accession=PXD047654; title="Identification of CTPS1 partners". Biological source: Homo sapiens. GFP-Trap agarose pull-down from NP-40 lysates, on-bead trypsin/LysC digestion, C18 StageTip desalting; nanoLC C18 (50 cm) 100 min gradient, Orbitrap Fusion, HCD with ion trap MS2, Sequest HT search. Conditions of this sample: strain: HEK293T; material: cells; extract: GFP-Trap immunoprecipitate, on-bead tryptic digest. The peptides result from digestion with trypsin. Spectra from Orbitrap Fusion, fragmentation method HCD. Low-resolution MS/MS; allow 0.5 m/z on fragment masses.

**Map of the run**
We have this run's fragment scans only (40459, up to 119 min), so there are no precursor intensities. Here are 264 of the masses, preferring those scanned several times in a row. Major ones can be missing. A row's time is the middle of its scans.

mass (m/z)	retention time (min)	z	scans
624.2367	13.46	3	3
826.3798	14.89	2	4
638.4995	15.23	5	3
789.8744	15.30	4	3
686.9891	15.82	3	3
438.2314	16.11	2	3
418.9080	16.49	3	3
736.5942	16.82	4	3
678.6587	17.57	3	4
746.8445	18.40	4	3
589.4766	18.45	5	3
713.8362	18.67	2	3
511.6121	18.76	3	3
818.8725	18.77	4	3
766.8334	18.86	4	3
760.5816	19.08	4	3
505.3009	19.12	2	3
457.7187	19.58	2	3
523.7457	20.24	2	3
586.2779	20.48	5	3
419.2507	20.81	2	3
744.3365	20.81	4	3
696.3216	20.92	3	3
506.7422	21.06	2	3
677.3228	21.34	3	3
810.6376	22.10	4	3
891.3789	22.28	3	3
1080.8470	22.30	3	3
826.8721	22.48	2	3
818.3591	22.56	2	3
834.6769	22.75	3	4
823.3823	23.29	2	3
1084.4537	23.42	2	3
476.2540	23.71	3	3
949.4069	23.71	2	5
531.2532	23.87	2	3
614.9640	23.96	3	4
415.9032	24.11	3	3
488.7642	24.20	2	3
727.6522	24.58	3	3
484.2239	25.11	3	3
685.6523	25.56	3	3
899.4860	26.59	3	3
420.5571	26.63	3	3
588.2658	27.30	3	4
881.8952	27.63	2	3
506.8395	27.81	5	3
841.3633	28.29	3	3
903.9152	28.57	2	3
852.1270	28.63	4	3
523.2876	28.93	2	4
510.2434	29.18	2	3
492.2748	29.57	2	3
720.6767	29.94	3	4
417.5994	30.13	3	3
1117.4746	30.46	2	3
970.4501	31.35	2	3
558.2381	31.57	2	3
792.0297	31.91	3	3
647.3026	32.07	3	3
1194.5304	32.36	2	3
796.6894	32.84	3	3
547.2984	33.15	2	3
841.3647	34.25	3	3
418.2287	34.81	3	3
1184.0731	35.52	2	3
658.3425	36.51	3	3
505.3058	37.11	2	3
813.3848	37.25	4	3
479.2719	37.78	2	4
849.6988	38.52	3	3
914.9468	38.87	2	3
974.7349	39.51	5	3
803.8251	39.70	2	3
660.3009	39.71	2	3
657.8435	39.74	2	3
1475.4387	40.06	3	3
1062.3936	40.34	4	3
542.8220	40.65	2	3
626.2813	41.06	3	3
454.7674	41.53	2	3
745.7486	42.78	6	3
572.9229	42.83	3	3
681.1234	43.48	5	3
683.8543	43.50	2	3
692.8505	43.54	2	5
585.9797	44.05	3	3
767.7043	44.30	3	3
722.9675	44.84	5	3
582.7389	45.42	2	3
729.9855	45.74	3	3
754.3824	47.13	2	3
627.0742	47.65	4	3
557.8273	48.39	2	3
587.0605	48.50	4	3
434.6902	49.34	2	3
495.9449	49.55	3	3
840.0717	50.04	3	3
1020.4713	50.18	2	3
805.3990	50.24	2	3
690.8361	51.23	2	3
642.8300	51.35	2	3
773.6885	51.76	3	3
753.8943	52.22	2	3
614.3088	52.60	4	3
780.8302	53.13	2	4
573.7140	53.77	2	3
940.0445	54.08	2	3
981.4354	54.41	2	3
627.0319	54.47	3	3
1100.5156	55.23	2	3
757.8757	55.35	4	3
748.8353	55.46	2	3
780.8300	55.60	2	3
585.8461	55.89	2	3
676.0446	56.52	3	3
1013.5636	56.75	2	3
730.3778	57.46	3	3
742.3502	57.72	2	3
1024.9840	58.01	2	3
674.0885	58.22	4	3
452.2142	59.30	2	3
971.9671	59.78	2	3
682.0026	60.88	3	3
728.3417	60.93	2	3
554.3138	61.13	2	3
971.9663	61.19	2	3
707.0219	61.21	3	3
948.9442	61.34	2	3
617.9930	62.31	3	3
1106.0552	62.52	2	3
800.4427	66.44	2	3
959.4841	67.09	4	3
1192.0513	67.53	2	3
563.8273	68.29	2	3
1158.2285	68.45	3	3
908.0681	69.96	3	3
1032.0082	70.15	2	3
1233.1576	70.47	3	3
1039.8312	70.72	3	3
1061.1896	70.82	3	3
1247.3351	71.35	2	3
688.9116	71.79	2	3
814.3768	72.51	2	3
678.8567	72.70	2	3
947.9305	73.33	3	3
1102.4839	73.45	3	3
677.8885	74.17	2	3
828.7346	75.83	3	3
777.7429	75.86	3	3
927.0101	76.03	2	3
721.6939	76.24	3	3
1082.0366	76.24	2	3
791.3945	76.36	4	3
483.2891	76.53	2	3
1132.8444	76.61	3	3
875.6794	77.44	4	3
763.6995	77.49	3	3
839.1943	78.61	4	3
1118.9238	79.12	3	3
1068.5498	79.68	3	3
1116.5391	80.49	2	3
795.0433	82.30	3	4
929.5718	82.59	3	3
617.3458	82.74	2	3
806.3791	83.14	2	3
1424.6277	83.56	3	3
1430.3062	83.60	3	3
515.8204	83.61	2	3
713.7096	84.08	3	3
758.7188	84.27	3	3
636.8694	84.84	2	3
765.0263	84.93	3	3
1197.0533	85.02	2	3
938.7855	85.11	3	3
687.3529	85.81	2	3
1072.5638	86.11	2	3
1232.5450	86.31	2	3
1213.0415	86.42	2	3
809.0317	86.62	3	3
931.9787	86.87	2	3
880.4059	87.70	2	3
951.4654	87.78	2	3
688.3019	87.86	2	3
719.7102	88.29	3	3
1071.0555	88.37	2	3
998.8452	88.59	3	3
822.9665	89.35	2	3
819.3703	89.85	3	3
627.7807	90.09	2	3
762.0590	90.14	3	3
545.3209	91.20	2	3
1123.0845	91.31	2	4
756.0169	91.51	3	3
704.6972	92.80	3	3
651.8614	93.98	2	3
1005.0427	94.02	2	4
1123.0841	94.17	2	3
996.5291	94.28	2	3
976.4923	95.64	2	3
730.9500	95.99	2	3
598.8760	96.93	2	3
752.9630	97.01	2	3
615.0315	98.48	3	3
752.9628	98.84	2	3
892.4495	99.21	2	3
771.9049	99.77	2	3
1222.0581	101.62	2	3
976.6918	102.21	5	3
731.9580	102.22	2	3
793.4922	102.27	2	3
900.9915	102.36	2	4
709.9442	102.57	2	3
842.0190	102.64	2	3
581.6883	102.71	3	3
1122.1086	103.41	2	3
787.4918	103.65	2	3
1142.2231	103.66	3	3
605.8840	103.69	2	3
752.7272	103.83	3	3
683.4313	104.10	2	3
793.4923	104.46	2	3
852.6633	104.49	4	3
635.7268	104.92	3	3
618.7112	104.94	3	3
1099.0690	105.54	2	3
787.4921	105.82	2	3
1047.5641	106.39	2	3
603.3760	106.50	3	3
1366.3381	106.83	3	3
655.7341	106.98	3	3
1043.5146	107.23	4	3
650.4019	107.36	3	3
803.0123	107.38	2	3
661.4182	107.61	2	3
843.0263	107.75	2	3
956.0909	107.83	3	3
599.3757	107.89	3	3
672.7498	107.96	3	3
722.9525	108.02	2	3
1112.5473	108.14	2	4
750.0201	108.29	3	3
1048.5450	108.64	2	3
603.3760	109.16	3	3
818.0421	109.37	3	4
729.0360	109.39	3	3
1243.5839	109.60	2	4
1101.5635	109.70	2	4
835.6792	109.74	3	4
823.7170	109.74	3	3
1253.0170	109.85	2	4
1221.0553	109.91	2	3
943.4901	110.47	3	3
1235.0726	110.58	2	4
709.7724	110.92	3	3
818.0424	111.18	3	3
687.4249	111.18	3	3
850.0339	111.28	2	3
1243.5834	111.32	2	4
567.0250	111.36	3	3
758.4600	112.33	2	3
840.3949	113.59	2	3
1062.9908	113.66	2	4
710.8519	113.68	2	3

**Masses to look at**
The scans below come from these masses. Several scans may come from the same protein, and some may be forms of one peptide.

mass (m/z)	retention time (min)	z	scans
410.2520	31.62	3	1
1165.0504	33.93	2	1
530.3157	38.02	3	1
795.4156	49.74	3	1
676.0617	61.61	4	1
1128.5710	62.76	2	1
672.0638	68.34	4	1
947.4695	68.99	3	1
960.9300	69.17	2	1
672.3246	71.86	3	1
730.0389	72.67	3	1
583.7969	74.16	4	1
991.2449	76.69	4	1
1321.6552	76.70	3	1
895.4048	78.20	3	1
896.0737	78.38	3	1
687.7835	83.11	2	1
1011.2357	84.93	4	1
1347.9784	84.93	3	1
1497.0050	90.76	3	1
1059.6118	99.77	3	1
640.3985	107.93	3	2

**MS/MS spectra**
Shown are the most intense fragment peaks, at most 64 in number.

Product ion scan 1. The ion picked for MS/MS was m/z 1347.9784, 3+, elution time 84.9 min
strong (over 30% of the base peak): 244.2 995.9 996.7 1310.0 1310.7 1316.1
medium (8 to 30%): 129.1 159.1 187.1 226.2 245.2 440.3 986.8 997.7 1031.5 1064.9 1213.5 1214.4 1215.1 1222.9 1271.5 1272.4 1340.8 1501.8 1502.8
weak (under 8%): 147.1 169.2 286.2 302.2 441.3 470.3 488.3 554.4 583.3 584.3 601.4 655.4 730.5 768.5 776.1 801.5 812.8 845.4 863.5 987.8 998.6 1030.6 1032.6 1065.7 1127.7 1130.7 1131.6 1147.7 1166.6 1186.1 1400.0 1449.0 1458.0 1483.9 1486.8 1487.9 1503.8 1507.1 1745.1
Ranking:
* SVVSDLEADDVKGSVPLSSS[Phospho]PPATHFPDETEITNPVPK: 0.60
* SVVSDLEADDVKGSVPLS[Phospho]SSPPATHFPDETEITNPVPK: 0.20
* SVVSDLEADDVKGSVPLSS[Phospho]SPPATHFPDETEITNPVPK: 0.15
The peaks do not settle the modification site.
Protein: DNA topoisomerase 2-alpha (TOP2A, P11388)
Explained peaks, assuming the first: y1 = 147.1, y2 = 244.2, y4 = 440.3, y5 = 554.4, y6 = 655.4, y7 = 768.5, y10 = 1127.7, y13 = 1486.8, y18++ = 995.9, y22++ = 1222.9, b2 = 187.1, b3 = 286.2, b5 = 488.3, b6 = 601.4, b7 = 730.5, b8 = 801.5, b10 = 1031.5, b11 = 1130.7, b15 = 1501.8, b33++ = 1745.1, y1-H2O = 129.1, y2-H2O = 226.2, y22-H2O++ = 1213.5, y22-NH3++ = 1214.4, b2-H2O = 169.2, b5-H2O = 470.3, b6-H2O = 583.3, b15-H2O = 1483.9, a2 = 159.1, y23++ or y24-H3PO4++ = 1271.5, y4 M+1 = 441.3, b10 M+1 = 1032.6, b11 M+1 = 1131.6, y13 M+1 = 1487.9

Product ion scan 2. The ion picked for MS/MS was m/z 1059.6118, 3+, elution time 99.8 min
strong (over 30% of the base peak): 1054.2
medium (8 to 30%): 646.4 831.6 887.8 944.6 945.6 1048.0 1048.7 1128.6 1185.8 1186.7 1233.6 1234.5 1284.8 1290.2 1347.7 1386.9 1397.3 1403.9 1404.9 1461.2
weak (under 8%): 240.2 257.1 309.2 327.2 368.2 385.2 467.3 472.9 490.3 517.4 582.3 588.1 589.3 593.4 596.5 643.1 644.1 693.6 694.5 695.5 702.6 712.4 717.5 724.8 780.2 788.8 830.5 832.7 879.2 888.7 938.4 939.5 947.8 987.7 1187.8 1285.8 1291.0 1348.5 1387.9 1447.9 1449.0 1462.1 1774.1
Ranking:
* QQQVDIPLRLLVPTQYVGAIIGKEGATIR: 0.99
Protein: Insulin-like growth factor 2 mRNA-binding protein 1 (IGF2BP1, Q9NZI8)
Explained peaks: y5 = 517.4, y6 = 646.4, y8 = 831.6, y9 = 944.6, y9++ = 472.9, y12 = 1185.8, y12++ = 593.4, y13 = 1284.8, y13++ = 643.1, y14 = 1447.9, y14++ = 724.8, y15++ = 788.8, y17 = 1774.1, y23++ = 1233.6, y24++ = 1290.2, y25++ = 1347.7, y26++ = 1397.3, y27++ = 1461.2, b2 = 257.1, b3 = 385.2, b6 = 712.4, b10++ = 596.5, b12 = 1403.9, b12++ = 702.6, b2-NH3 = 240.2, b3-NH3 = 368.2, b4-NH3 = 467.3, b5-NH3 = 582.3, b12-NH3 = 1386.9, b17-H2O++ = 987.7, y17++ or b24+++ = 887.8, y11 or y21++ = 1128.6, y8 M+1 = 832.7, y9 M+1 = 945.6, y12 M+1 = 1186.7, y13 M+1 = 1285.8, b12 M+1 = 1404.9, y14 M+1 = 1449.0

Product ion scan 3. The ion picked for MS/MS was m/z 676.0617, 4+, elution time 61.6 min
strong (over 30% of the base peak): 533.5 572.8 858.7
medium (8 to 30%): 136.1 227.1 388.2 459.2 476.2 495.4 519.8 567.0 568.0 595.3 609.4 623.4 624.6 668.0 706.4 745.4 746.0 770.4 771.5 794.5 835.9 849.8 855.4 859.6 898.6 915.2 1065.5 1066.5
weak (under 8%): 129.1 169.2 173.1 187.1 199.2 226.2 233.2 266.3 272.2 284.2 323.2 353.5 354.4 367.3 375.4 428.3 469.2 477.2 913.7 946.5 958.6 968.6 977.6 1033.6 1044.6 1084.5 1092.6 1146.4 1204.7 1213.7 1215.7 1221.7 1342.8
Ranking:
* QEM[Oxidation]AFYSLPEFEEWKSSTPNHK: 0.99
Protein: DNA topoisomerase 2-alpha (TOP2A, P11388)
Explained peaks: y2 = 284.2, y4 = 495.4, y7 = 770.4, y8 = 898.6, y9 = 1084.5, y10 = 1213.7, y11 = 1342.8, y14++ = 858.7, y14+++ = 572.8, y15++ = 915.2, b4 = 476.2, b5 = 623.4, y1-H2O = 129.1, y2-H2O = 266.3, y14-H2O++ = 849.8, b3-NH3 = 388.2, b4-NH3 = 459.2, b7-H2O = 855.4, b8-H2O = 968.6, b9-H2O = 1065.5, b9-H2O++ = 533.5, b17-H2O++ = 1044.6, a5 = 595.3, imm(Y) = 136.1, b9-H2O M+1 = 1066.5

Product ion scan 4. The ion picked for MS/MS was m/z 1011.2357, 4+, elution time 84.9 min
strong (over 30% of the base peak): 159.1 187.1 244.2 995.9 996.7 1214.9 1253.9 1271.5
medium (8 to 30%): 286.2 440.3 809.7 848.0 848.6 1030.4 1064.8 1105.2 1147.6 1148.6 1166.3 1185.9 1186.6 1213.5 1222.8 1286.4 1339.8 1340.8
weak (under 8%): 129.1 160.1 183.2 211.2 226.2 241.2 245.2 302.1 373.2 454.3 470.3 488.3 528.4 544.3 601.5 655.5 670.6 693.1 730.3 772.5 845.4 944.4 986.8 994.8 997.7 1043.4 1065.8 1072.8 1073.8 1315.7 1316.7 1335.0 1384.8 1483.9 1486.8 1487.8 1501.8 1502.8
Ranking:
* SVVSDLEADDVKGSVPLSSS[Phospho]PPATHFPDETEITNPVPK: 0.70
* SVVSDLEADDVKGSVPLSS[Phospho]SPPATHFPDETEITNPVPK: 0.10
* SVVSDLEADDVKGSVPLS[Phospho]SSPPATHFPDETEITNPVPK: 0.05
The peaks do not settle the modification site.
Protein: DNA topoisomerase 2-alpha (TOP2A, P11388)
Explained peaks, assuming the first: y2 = 244.2, y4 = 440.3, y6 = 655.5, y12 = 1339.8, y12++ = 670.6, y13 = 1486.8, y18++ = 995.9, y21++ = 1166.3, y22++ = 1222.8, y23++ = 1271.5, y31+++ = 1105.2, y33+++ = 1185.9, b2 = 187.1, b3 = 286.2, b4 = 373.2, b5 = 488.3, b6 = 601.5, b7 = 730.3, b13 = 1315.7, b15 = 1501.8, y1-H2O = 129.1, y2-H2O = 226.2, y19-H3PO4++ = 1030.4, y20-H3PO4++ = 1073.8, b5-H2O = 470.3, b14-H2O = 1384.8, b15-H2O = 1483.9, a2 = 159.1, y22-H2O+++ or y22-NH3+++ = 809.7, y36+++ or y37-H3PO4+++ = 1286.4, b13 M+1 = 1316.7, y12 M+1 = 1340.8, y13 M+1 = 1487.8, b15 M+1 = 1502.8

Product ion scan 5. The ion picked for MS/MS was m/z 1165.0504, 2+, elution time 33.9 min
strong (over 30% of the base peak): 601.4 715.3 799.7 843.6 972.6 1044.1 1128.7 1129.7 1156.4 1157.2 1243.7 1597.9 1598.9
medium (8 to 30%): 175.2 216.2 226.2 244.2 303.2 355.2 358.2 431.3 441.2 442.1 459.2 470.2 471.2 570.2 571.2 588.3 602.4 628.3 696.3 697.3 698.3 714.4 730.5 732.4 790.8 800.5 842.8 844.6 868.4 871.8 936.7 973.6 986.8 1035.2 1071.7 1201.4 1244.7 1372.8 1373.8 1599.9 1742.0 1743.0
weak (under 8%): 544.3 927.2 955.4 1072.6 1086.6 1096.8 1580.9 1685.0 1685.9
Ranking:
* NENTEGSPQEDGVELEGLKQR: 0.99
Protein: DNA topoisomerase 2-alpha (TOP2A, P11388)
Explained peaks: y1 = 175.2, y2 = 303.2, y4 = 544.3, y5 = 601.4, y6 = 730.5, y7 = 843.6, y8 = 972.6, y9 = 1071.7, y10 = 1128.7, y11 = 1243.7, y12 = 1372.8, y14 = 1597.9, y14++ = 799.7, y15 = 1685.0, y16 = 1742.0, y16++ = 871.8, y18++ = 986.8, b2 = 244.2, b3 = 358.2, b4 = 459.2, b5 = 588.3, b7 = 732.4, b10 = 1086.6, b11 = 1201.4, y14-NH3 = 1580.9, y17-H2O++ = 927.2, b2-H2O = 226.2, b4-H2O = 441.2, b5-H2O = 570.2, b6-NH3 = 628.3, b7-H2O = 714.4, b7-NH3 = 715.3, a2 = 216.2, y3 or a4 = 431.3, parent-H2O++ = 1156.4, y5 M+1 = 602.4, y7 M+1 = 844.6, y8 M+1 = 973.6, y9 M+1 = 1072.6, y10 M+1 = 1129.7, y11 M+1 = 1244.7, y12 M+1 = 1373.8, y14 M+1 = 1598.9, y15 M+1 = 1685.9

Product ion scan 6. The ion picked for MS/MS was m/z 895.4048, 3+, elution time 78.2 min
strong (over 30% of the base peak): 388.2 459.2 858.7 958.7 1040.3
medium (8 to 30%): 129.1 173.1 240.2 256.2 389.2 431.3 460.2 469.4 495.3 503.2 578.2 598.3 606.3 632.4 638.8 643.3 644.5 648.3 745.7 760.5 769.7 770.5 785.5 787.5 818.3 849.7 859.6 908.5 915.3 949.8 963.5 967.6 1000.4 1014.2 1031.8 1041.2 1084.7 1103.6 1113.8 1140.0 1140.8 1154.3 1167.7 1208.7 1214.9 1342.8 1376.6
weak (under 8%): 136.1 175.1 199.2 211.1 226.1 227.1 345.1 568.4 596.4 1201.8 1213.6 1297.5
Relative to scan 3, this peptide measures about 17.03 Da lighter. Recurring here: that scan's y4, y7, y9, y10, y14++ and y15++. Moved by the same mass: scan 3's b4 to 459.2, b5 to 606.3.
Ranking:
* [Gln->pyro-Glu]-QEM[Oxidation]AFYSLPEFEEWKSSTPNHK: 0.99
Protein: DNA topoisomerase 2-alpha (TOP2A, P11388)
Explained peaks: y4 = 495.3, y5 = 596.4, y7 = 770.5, y9 = 1084.7, y10 = 1213.6, y12++ = 745.7, y14++ = 858.7, y15++ = 915.3, y16++ = 958.7, y17++ = 1040.3, y18++ = 1113.8, b3 = 388.2, b4 = 459.2, b5 = 606.3, y1-H2O = 129.1, a5 or y5-H2O = 578.2, y11 or b11 = 1342.8, imm(Y) = 136.1, b3 M+1 = 389.2, b4 M+1 = 460.2

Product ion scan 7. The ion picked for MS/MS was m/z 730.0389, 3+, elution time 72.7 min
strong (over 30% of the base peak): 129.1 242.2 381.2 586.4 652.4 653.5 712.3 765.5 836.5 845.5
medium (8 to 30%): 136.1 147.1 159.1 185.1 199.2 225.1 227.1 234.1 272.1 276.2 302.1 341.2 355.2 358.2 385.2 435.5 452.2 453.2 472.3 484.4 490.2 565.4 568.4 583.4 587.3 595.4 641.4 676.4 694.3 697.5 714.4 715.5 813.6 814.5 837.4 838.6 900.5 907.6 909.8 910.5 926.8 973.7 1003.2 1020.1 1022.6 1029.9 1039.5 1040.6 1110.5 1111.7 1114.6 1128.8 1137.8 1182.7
Ranking:
* IQFKYSGPEDDAAISLAFSK with an M+1 precursor: 0.99
Protein: DNA topoisomerase 2-alpha (TOP2A, P11388)
Explained peaks: y1 = 147.1, y2 = 234.1, y3 = 381.2, y4 = 452.2, y5 = 565.4, y6 = 652.4, y7 = 765.5, y8 = 836.5, y9 = 907.6, y10 = 1022.6, y18++ = 973.7, b2 = 242.2, b10++ = 583.4, b12++ = 676.4, b13++ = 712.3, y1-H2O = 129.1, b2-NH3 = 225.1, imm(Y) = 136.1, y6 M+1 = 653.5

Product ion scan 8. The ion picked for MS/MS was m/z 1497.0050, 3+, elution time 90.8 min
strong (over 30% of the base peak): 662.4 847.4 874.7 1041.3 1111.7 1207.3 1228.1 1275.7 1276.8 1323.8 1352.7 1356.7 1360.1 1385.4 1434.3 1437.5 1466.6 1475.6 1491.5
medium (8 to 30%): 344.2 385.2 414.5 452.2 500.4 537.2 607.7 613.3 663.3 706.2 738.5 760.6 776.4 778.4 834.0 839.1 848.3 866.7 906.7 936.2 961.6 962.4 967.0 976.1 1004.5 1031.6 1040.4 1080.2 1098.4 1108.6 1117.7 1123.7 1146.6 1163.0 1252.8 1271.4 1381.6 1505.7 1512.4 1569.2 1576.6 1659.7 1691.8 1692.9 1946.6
Ranking:
* FAESTEISELSHNFVM[Oxidation]VNLEDEEEPKDEDFSPDGGYIPR with an M+1 precursor: 0.85
Protein: Thioredoxin domain-containing protein 12 (TXNDC12, O95881)
Explained peaks: y3 = 385.2, y6 = 662.4, y8 = 874.7, y9 = 961.6, y10 = 1108.6, y12 = 1352.7, y17++ = 976.1, y19++ = 1098.4, y20++ = 1163.0, b7 = 778.4, b15 = 1691.8, y6 M+1 = 663.3

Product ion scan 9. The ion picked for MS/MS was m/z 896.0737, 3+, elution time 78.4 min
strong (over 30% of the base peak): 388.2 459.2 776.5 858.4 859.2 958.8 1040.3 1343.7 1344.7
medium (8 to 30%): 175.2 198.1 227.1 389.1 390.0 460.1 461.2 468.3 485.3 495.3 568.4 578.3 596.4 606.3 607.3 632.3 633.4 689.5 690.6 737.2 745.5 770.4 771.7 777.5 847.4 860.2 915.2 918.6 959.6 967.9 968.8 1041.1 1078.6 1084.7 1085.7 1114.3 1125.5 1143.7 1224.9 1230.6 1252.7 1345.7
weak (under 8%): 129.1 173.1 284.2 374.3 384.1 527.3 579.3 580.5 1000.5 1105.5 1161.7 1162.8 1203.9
Ranking: not identified

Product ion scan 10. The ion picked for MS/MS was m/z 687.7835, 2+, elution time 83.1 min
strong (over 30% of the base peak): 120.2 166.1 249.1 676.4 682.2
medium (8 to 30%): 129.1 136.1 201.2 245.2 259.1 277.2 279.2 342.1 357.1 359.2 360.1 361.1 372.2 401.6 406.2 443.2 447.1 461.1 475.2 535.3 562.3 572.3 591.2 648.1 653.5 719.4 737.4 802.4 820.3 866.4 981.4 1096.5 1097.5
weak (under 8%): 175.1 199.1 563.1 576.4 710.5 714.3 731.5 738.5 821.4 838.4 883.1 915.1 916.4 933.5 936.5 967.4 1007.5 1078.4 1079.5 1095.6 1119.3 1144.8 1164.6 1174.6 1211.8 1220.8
Ranking:
* YLEESDEDDLF: 0.99
Protein: DNA topoisomerase 2-alpha (TOP2A, P11388)
Explained peaks: y1 = 166.1, y2 = 279.2, b2 = 277.2, b3 = 406.2, b4 = 535.3, b6 = 737.4, b7 = 866.4, b8 = 981.4, b9 = 1096.5, b2-H2O = 259.1, b9-H2O = 1078.4, a2 = 249.1, a7 = 838.4, imm(F) = 120.2, b6 M+1 = 738.5, b9-H2O M+1 = 1079.5, b9 M+1 = 1097.5

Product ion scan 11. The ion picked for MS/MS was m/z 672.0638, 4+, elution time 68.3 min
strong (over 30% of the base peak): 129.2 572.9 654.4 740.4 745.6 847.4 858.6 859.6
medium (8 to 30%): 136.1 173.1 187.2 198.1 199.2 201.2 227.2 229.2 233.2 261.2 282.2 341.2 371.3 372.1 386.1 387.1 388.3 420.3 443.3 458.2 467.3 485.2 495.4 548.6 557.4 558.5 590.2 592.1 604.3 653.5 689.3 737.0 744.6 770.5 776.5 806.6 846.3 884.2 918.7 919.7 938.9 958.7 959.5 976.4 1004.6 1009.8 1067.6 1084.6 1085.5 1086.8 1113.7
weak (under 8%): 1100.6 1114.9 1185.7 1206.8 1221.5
Compared with scan 3, the neutral mass is about 15.99 Da lighter. Recurring here: scan 3's y4, y9, y14++ and y14+++.
Ranking:
* QEMAFYSLPEFEEWKSSTPNHK: 0.90
Protein: DNA topoisomerase 2-alpha (TOP2A, P11388)
Explained peaks: y4 = 495.4, y9 = 1084.6, y12++ = 745.6, y14++ = 858.6, y14+++ = 572.9, y18++ = 1113.7, b9 = 1067.6, y1-H2O = 129.2, b3-NH3 = 372.1, b5-NH3 = 590.2, y7 or b6 = 770.5, y16++ or b15++ = 958.7, imm(Y) = 136.1

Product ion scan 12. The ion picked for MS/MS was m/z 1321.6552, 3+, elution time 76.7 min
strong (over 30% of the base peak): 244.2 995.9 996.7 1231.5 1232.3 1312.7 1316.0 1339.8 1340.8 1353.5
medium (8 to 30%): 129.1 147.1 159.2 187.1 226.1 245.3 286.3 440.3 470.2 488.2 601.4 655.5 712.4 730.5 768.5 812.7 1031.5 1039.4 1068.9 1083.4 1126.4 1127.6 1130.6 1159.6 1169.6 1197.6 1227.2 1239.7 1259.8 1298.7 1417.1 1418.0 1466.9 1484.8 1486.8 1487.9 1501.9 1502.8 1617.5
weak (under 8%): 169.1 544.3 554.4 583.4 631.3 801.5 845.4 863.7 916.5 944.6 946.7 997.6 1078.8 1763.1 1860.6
Ranking: unassigned

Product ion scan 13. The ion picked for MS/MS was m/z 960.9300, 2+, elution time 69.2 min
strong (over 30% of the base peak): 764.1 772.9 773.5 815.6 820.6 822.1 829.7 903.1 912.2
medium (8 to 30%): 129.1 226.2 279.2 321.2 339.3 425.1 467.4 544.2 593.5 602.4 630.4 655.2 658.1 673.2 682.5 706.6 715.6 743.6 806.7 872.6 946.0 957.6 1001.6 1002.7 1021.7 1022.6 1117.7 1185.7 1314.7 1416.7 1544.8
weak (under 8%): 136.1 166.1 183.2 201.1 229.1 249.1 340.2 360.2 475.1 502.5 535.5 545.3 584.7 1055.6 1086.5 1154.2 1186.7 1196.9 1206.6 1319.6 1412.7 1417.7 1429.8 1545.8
Compared with scan 10, the neutral mass is about 546.29 Da heavier. Recurring here: scan 10's y1 and y2. Shifted by that mass: scan 10's b7 to 1412.7 (b11 here).
Ranking:
* KPIKYLEES[Phospho]DEDDLF: 0.98
Protein: DNA topoisomerase 2-alpha (TOP2A, P11388)
Explained peaks: y1 = 166.1, y2 = 279.2, b2 = 226.2, b3 = 339.3, b4 = 467.4, b5 = 630.4, b6 = 743.6, b7 = 872.6, b8 = 1001.6, b11 = 1412.7, b13++ = 822.1, b3-H2O = 321.2, b10-H3PO4 = 1185.7, b10-H3PO4++ = 593.5, b11-H3PO4 = 1314.7, b11-H3PO4++ = 658.1, b12-H3PO4 = 1429.8, b13-H3PO4 = 1544.8, b13-H3PO4++ = 772.9, b14-H3PO4++ = 829.7, a5 = 602.4, a6 or b12-H3PO4++ = 715.6, parent-H3PO4++ = 912.2, imm(Y) = 136.1, b8 M+1 = 1002.7, b10-H3PO4 M+1 = 1186.7, b13-H3PO4 M+1 = 1545.8

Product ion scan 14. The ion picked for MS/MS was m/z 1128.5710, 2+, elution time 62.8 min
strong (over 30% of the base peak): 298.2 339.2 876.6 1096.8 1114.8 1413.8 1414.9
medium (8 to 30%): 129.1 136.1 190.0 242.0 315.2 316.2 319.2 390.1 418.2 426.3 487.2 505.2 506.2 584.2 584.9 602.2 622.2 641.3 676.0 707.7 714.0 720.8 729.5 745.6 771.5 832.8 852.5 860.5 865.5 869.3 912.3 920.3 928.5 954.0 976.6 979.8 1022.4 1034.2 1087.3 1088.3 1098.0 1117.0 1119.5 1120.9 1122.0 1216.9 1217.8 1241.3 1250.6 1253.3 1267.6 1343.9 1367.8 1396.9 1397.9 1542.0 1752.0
Ranking:
* [Acetyl]-M[Oxidation]EVSPLQPVNENMQVNKIK: 0.99
Protein: DNA topoisomerase 2-alpha (TOP2A, P11388)
Explained peaks: y6 = 729.5, y7 = 860.5, y10 = 1217.8, y12 = 1413.8, y12++ = 707.7, y13++ = 771.5, y15 = 1752.0, y15++ = 876.6, y16++ = 920.3, y18++ = 1034.2, b1 = 190.0, b2 = 319.2, b3 = 418.2, b4 = 505.2, b5 = 602.2, y1-H2O = 129.1, b4-H2O = 487.2, b5-H2O = 584.2, b9-NH3 = 1022.4, a3 = 390.1, parent-H2O++ = 1119.5, b4 M+1 = 506.2, y12 M+1 = 1414.9

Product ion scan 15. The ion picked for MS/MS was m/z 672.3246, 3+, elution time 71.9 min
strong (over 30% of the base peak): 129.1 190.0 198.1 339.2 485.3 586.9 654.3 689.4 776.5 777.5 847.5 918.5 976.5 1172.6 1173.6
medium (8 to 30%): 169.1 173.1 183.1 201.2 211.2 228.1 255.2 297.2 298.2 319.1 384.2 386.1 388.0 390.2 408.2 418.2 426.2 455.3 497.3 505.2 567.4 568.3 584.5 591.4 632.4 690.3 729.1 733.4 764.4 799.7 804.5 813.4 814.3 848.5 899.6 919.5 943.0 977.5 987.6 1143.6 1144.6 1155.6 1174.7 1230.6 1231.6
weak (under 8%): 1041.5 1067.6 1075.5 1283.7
Compared with scan 14, the neutral mass is about 241.18 Da lighter. Shared peaks include scan 14's b1, b2, b3 and b4. Shifted by that mass, divided by the ion's charge: scan 14's y10 to 976.5 (y8 here), y12 to 1172.6 (y10 here), y12++ to 586.9 (y10++ here), y16++ to 799.7 (y14++ here).
Ranking:
* [Acetyl]-M[Oxidation]EVSPLQPVNENMQVNK: 0.99
Protein: DNA topoisomerase 2-alpha (TOP2A, P11388)
Explained peaks: y6 = 733.4, y8 = 976.5, y9 = 1075.5, y10 = 1172.6, y10++ = 586.9, y14++ = 799.7, b1 = 190.0, b2 = 319.1, b3 = 418.2, b4 = 505.2, b13++ = 764.4, y1-H2O = 129.1, y11-NH3 = 1283.7, a3 = 390.2, y8 M+1 = 977.5, y10 M+1 = 1173.6

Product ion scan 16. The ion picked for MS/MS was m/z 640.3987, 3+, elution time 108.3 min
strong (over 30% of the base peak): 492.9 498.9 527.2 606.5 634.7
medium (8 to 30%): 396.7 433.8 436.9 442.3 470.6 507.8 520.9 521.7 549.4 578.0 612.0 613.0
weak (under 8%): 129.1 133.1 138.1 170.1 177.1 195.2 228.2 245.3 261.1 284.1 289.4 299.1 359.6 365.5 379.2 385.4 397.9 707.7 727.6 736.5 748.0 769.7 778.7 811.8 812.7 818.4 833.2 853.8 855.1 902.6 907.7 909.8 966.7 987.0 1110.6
Ranking: no peptide assigned

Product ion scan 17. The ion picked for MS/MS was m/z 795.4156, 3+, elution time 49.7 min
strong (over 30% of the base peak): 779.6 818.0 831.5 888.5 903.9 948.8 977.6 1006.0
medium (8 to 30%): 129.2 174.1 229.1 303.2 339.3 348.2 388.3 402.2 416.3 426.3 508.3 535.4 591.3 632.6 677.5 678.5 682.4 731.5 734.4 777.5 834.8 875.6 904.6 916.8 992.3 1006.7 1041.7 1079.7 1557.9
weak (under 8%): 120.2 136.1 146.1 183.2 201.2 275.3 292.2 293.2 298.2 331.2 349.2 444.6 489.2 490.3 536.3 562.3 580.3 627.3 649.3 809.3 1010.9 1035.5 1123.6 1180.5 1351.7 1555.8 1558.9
Ranking:
* [Acetyl]-MEVSPLQPVNENM[Oxidation]QVNKIKK: 0.90
Protein: DNA topoisomerase 2-alpha (TOP2A, P11388)
Explained peaks: y2 = 275.3, y3 = 388.3, y13 = 1557.9, y13++ = 779.6, y16++ = 948.8, y17++ = 992.3, y18++ = 1041.7, b1 = 174.1, b2 = 303.2, b3 = 402.2, b4 = 489.2, y1-H2O = 129.2, b7-H2O = 809.3, b9-NH3 = 1006.7, a1 = 146.1, y13 M+1 = 1558.9

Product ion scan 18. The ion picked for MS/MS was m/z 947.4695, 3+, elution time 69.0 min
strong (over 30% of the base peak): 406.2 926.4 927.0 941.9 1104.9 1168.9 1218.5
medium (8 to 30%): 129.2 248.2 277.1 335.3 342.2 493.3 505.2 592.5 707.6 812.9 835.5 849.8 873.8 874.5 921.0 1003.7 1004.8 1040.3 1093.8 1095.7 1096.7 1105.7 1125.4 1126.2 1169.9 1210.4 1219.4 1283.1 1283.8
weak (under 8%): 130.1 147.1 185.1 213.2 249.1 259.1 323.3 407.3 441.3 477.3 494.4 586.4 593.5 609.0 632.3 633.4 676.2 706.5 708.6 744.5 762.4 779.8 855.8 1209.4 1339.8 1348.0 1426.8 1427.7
Ranking:
* M[Oxidation]EEVKEANIRVVSEDFLQDVSASTK: 0.99
Protein: Poly [ADP-ribose] polymerase 1 (PARP1, P09874)
Explained peaks: y1 = 147.1, y2 = 248.2, y3 = 335.3, y5 = 493.3, y6 = 592.5, y7 = 707.6, y8 = 835.5, y10 = 1095.7, y12 = 1339.8, y13 = 1426.8, y19++ = 1040.3, y20++ = 1104.9, y21++ = 1168.9, y21+++ = 779.8, y23++ = 1283.1, y23+++ = 855.8, b2 = 277.1, b4 = 505.2, b5 = 633.4, b6 = 762.4, b10++ = 609.0, b15++ = 873.8, b17++ = 1003.7, b19++ = 1125.4, y1-H2O = 129.2, b2-H2O = 259.1, b6-H2O = 744.5, a4 = 477.3, b3 or y4 = 406.2, y15++ or y22+++ = 812.9, y22++ or b21++ = 1218.5, parent-H2O+++ = 941.9, y5 M+1 = 494.4, y6 M+1 = 593.5, y7 M+1 = 708.6, y10 M+1 = 1096.7, y13 M+1 = 1427.7

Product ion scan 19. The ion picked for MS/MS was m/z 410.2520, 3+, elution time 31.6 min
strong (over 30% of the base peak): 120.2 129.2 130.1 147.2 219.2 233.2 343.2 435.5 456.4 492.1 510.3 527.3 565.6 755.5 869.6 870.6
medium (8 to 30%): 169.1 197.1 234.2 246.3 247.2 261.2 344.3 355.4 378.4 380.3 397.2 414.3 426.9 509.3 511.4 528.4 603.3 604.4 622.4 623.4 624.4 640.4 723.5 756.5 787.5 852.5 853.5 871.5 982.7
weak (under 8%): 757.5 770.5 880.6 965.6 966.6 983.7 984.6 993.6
Ranking:
* VFLNGNKLPVK: 0.99
Protein: DNA topoisomerase 2-alpha (TOP2A, P11388)
Explained peaks: y1 = 147.2, y2 = 246.3, y3 = 343.2, y4 = 456.4, y7 = 755.5, y8 = 869.6, y8++ = 435.5, y9 = 982.7, y10++ = 565.6, b2 = 247.2, b9 = 983.7, y1-H2O = 129.2, y8-NH3 = 852.5, a2 = 219.2, y7++ or b7-H2O++ = 378.4, y9++ or b9++ = 492.1, imm(F) = 120.2, y7 M+1 = 756.5, y8-NH3 M+1 = 853.5, y8 M+1 = 870.6, b9 M+1 = 984.6

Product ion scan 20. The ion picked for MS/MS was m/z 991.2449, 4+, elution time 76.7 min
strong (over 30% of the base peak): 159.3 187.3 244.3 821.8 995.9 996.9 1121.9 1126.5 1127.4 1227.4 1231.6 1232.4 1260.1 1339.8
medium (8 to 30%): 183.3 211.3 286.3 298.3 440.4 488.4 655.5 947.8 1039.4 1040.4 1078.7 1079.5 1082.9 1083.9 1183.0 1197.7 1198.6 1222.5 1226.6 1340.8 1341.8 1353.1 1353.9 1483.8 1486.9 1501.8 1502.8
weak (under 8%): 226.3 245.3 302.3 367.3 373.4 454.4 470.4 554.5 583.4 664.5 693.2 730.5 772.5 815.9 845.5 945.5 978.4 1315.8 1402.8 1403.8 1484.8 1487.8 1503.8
Ranking:
* SVVSDLEADDVKGSVPLSSSPPATHFPDETEITNPVPK: 0.99
Protein: DNA topoisomerase 2-alpha (TOP2A, P11388)
Explained peaks: y2 = 244.3, y4 = 440.4, y5 = 554.5, y6 = 655.5, y12 = 1339.8, y13 = 1486.9, y18++ = 995.9, y19++ = 1039.4, y20++ = 1082.9, y21++ = 1126.5, y22++ = 1183.0, y23++ = 1231.6, y26++ = 1353.1, y34+++ = 1197.7, y35+++ = 1226.6, b2 = 187.3, b3 = 286.3, b4 = 373.4, b5 = 488.4, b7 = 730.5, b14 = 1402.8, b15 = 1501.8, y2-H2O = 226.3, b5-H2O = 470.4, b6-H2O = 583.4, b15-H2O = 1483.8, a2 = 159.3, y12 M+1 = 1340.8, b14 M+1 = 1403.8, y13 M+1 = 1487.8, b15 M+1 = 1502.8

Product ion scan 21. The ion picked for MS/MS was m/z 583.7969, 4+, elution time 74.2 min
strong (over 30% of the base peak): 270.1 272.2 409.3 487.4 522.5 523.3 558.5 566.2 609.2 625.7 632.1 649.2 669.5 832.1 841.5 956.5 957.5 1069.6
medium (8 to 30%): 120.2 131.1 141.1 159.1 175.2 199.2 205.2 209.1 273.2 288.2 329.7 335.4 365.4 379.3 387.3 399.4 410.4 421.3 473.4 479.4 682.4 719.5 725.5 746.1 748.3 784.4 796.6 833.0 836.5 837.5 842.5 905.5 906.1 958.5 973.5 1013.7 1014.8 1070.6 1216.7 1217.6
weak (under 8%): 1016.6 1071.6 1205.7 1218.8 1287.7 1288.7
Ranking:
* DVGSEEIQDAENSAKTLKEIR: 0.99
Protein: Centrosome-associated protein ALMS1 (ALMS1, Q8TCU4)
Explained peaks: y1 = 175.2, y2 = 288.2, y3++ = 209.1, y5++ = 329.7, y10+++ = 387.3, b3 = 272.2, b9 = 973.5, b9++ = 487.4, b10++ = 522.5, b12 = 1287.7, y2-H2O = 270.1, a10 = 1016.6

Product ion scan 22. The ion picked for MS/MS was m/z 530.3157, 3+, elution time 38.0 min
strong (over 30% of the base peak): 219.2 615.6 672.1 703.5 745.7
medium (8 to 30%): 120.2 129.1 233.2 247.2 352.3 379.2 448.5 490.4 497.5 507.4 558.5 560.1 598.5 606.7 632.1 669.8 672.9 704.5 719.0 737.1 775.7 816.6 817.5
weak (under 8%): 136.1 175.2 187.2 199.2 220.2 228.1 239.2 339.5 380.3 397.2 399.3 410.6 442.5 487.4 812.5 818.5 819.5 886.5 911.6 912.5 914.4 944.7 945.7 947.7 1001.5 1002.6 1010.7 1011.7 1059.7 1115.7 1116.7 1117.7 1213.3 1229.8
Compared with scan 19, this peptide measures about 360.19 Da heavier. The peaks in common include that scan's b2. Shifted by that mass: scan 19's y1 to 507.4 (y4 here), y3 to 703.5 (y6 here), y4 to 816.6 (y7 here), y7 to 1115.7 (y10 here), y8 to 1229.8 (y11 here).
Ranking:
* VFLNGNKLPVKGFR: 0.99
Protein: DNA topoisomerase 2-alpha (TOP2A, P11388)
Explained peaks: y1 = 175.2, y3 = 379.2, y4 = 507.4, y6 = 703.5, y6++ = 352.3, y7 = 816.6, y8 = 944.7, y10 = 1115.7, y10++ = 558.5, y11 = 1229.8, y11++ = 615.6, y11+++ = 410.6, y12++ = 672.1, y12+++ = 448.5, y13++ = 745.7, y13+++ = 497.5, b2 = 247.2, b8 = 886.5, y4-NH3 = 490.4, a2 = 219.2, imm(F) = 120.2, y6 M+1 = 704.5, y7 M+1 = 817.5, y8 M+1 = 945.7, y10 M+1 = 1116.7

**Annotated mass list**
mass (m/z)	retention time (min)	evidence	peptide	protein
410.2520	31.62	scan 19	VFLNGNKLPVK	TOP2A
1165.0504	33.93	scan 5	NENTEGSPQEDGVELEGLKQR	TOP2A
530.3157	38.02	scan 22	VFLNGNKLPVKGFR	TOP2A
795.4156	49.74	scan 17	[Acetyl]-MEVSPLQPVNENM[Oxidation]QVNKIKK	TOP2A
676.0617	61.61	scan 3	QEM[Oxidation]AFYSLPEFEEWKSSTPNHK	TOP2A
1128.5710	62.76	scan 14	[Acetyl]-M[Oxidation]EVSPLQPVNENMQVNKIK	TOP2A
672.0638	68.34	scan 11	QEMAFYSLPEFEEWKSSTPNHK	TOP2A
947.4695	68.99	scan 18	M[Oxidation]EEVKEANIRVVSEDFLQDVSASTK	PARP1
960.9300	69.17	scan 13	KPIKYLEES[Phospho]DEDDLF	TOP2A
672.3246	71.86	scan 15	[Acetyl]-M[Oxidation]EVSPLQPVNENMQVNK	TOP2A
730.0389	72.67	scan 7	IQFKYSGPEDDAAISLAFSK with an M+1 precursor	TOP2A
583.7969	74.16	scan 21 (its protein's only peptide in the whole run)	DVGSEEIQDAENSAKTLKEIR	ALMS1 (rests on one peptide)
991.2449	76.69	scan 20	SVVSDLEADDVKGSVPLSSSPPATHFPDETEITNPVPK	TOP2A
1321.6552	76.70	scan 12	unknown	-
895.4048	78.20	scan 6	[Gln->pyro-Glu]-QEM[Oxidation]AFYSLPEFEEWKSSTPNHK	TOP2A
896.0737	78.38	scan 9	unknown	-
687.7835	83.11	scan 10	YLEESDEDDLF	TOP2A
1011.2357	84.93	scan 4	SVVSDLEADDVKGSVPLSSS[Phospho]PPATHFPDETEITNPVPK (site uncertain)	TOP2A
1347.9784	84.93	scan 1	SVVSDLEADDVKGSVPLSSS[Phospho]PPATHFPDETEITNPVPK (site uncertain)	TOP2A
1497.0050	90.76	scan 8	FAESTEISELSHNFVM[Oxidation]VNLEDEEEPKDEDFSPDGGYIPR with an M+1 precursor	TXNDC12
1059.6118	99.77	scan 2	QQQVDIPLRLLVPTQYVGAIIGKEGATIR	IGF2BP1
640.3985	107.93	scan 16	unknown	-

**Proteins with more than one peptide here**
- Scans 1, 3, 4, 5, 6, 7, 10, 11, 13, 14, 15, 17, 19, 20 and 22: 11 peptides of DNA topoisomerase 2-alpha (TOP2A, P11388). These scans cover residues 1-20, 255-268, 585-606, 636-655, 1241-1261, 1374-1411 and 1517-1531 of its 1531 residues.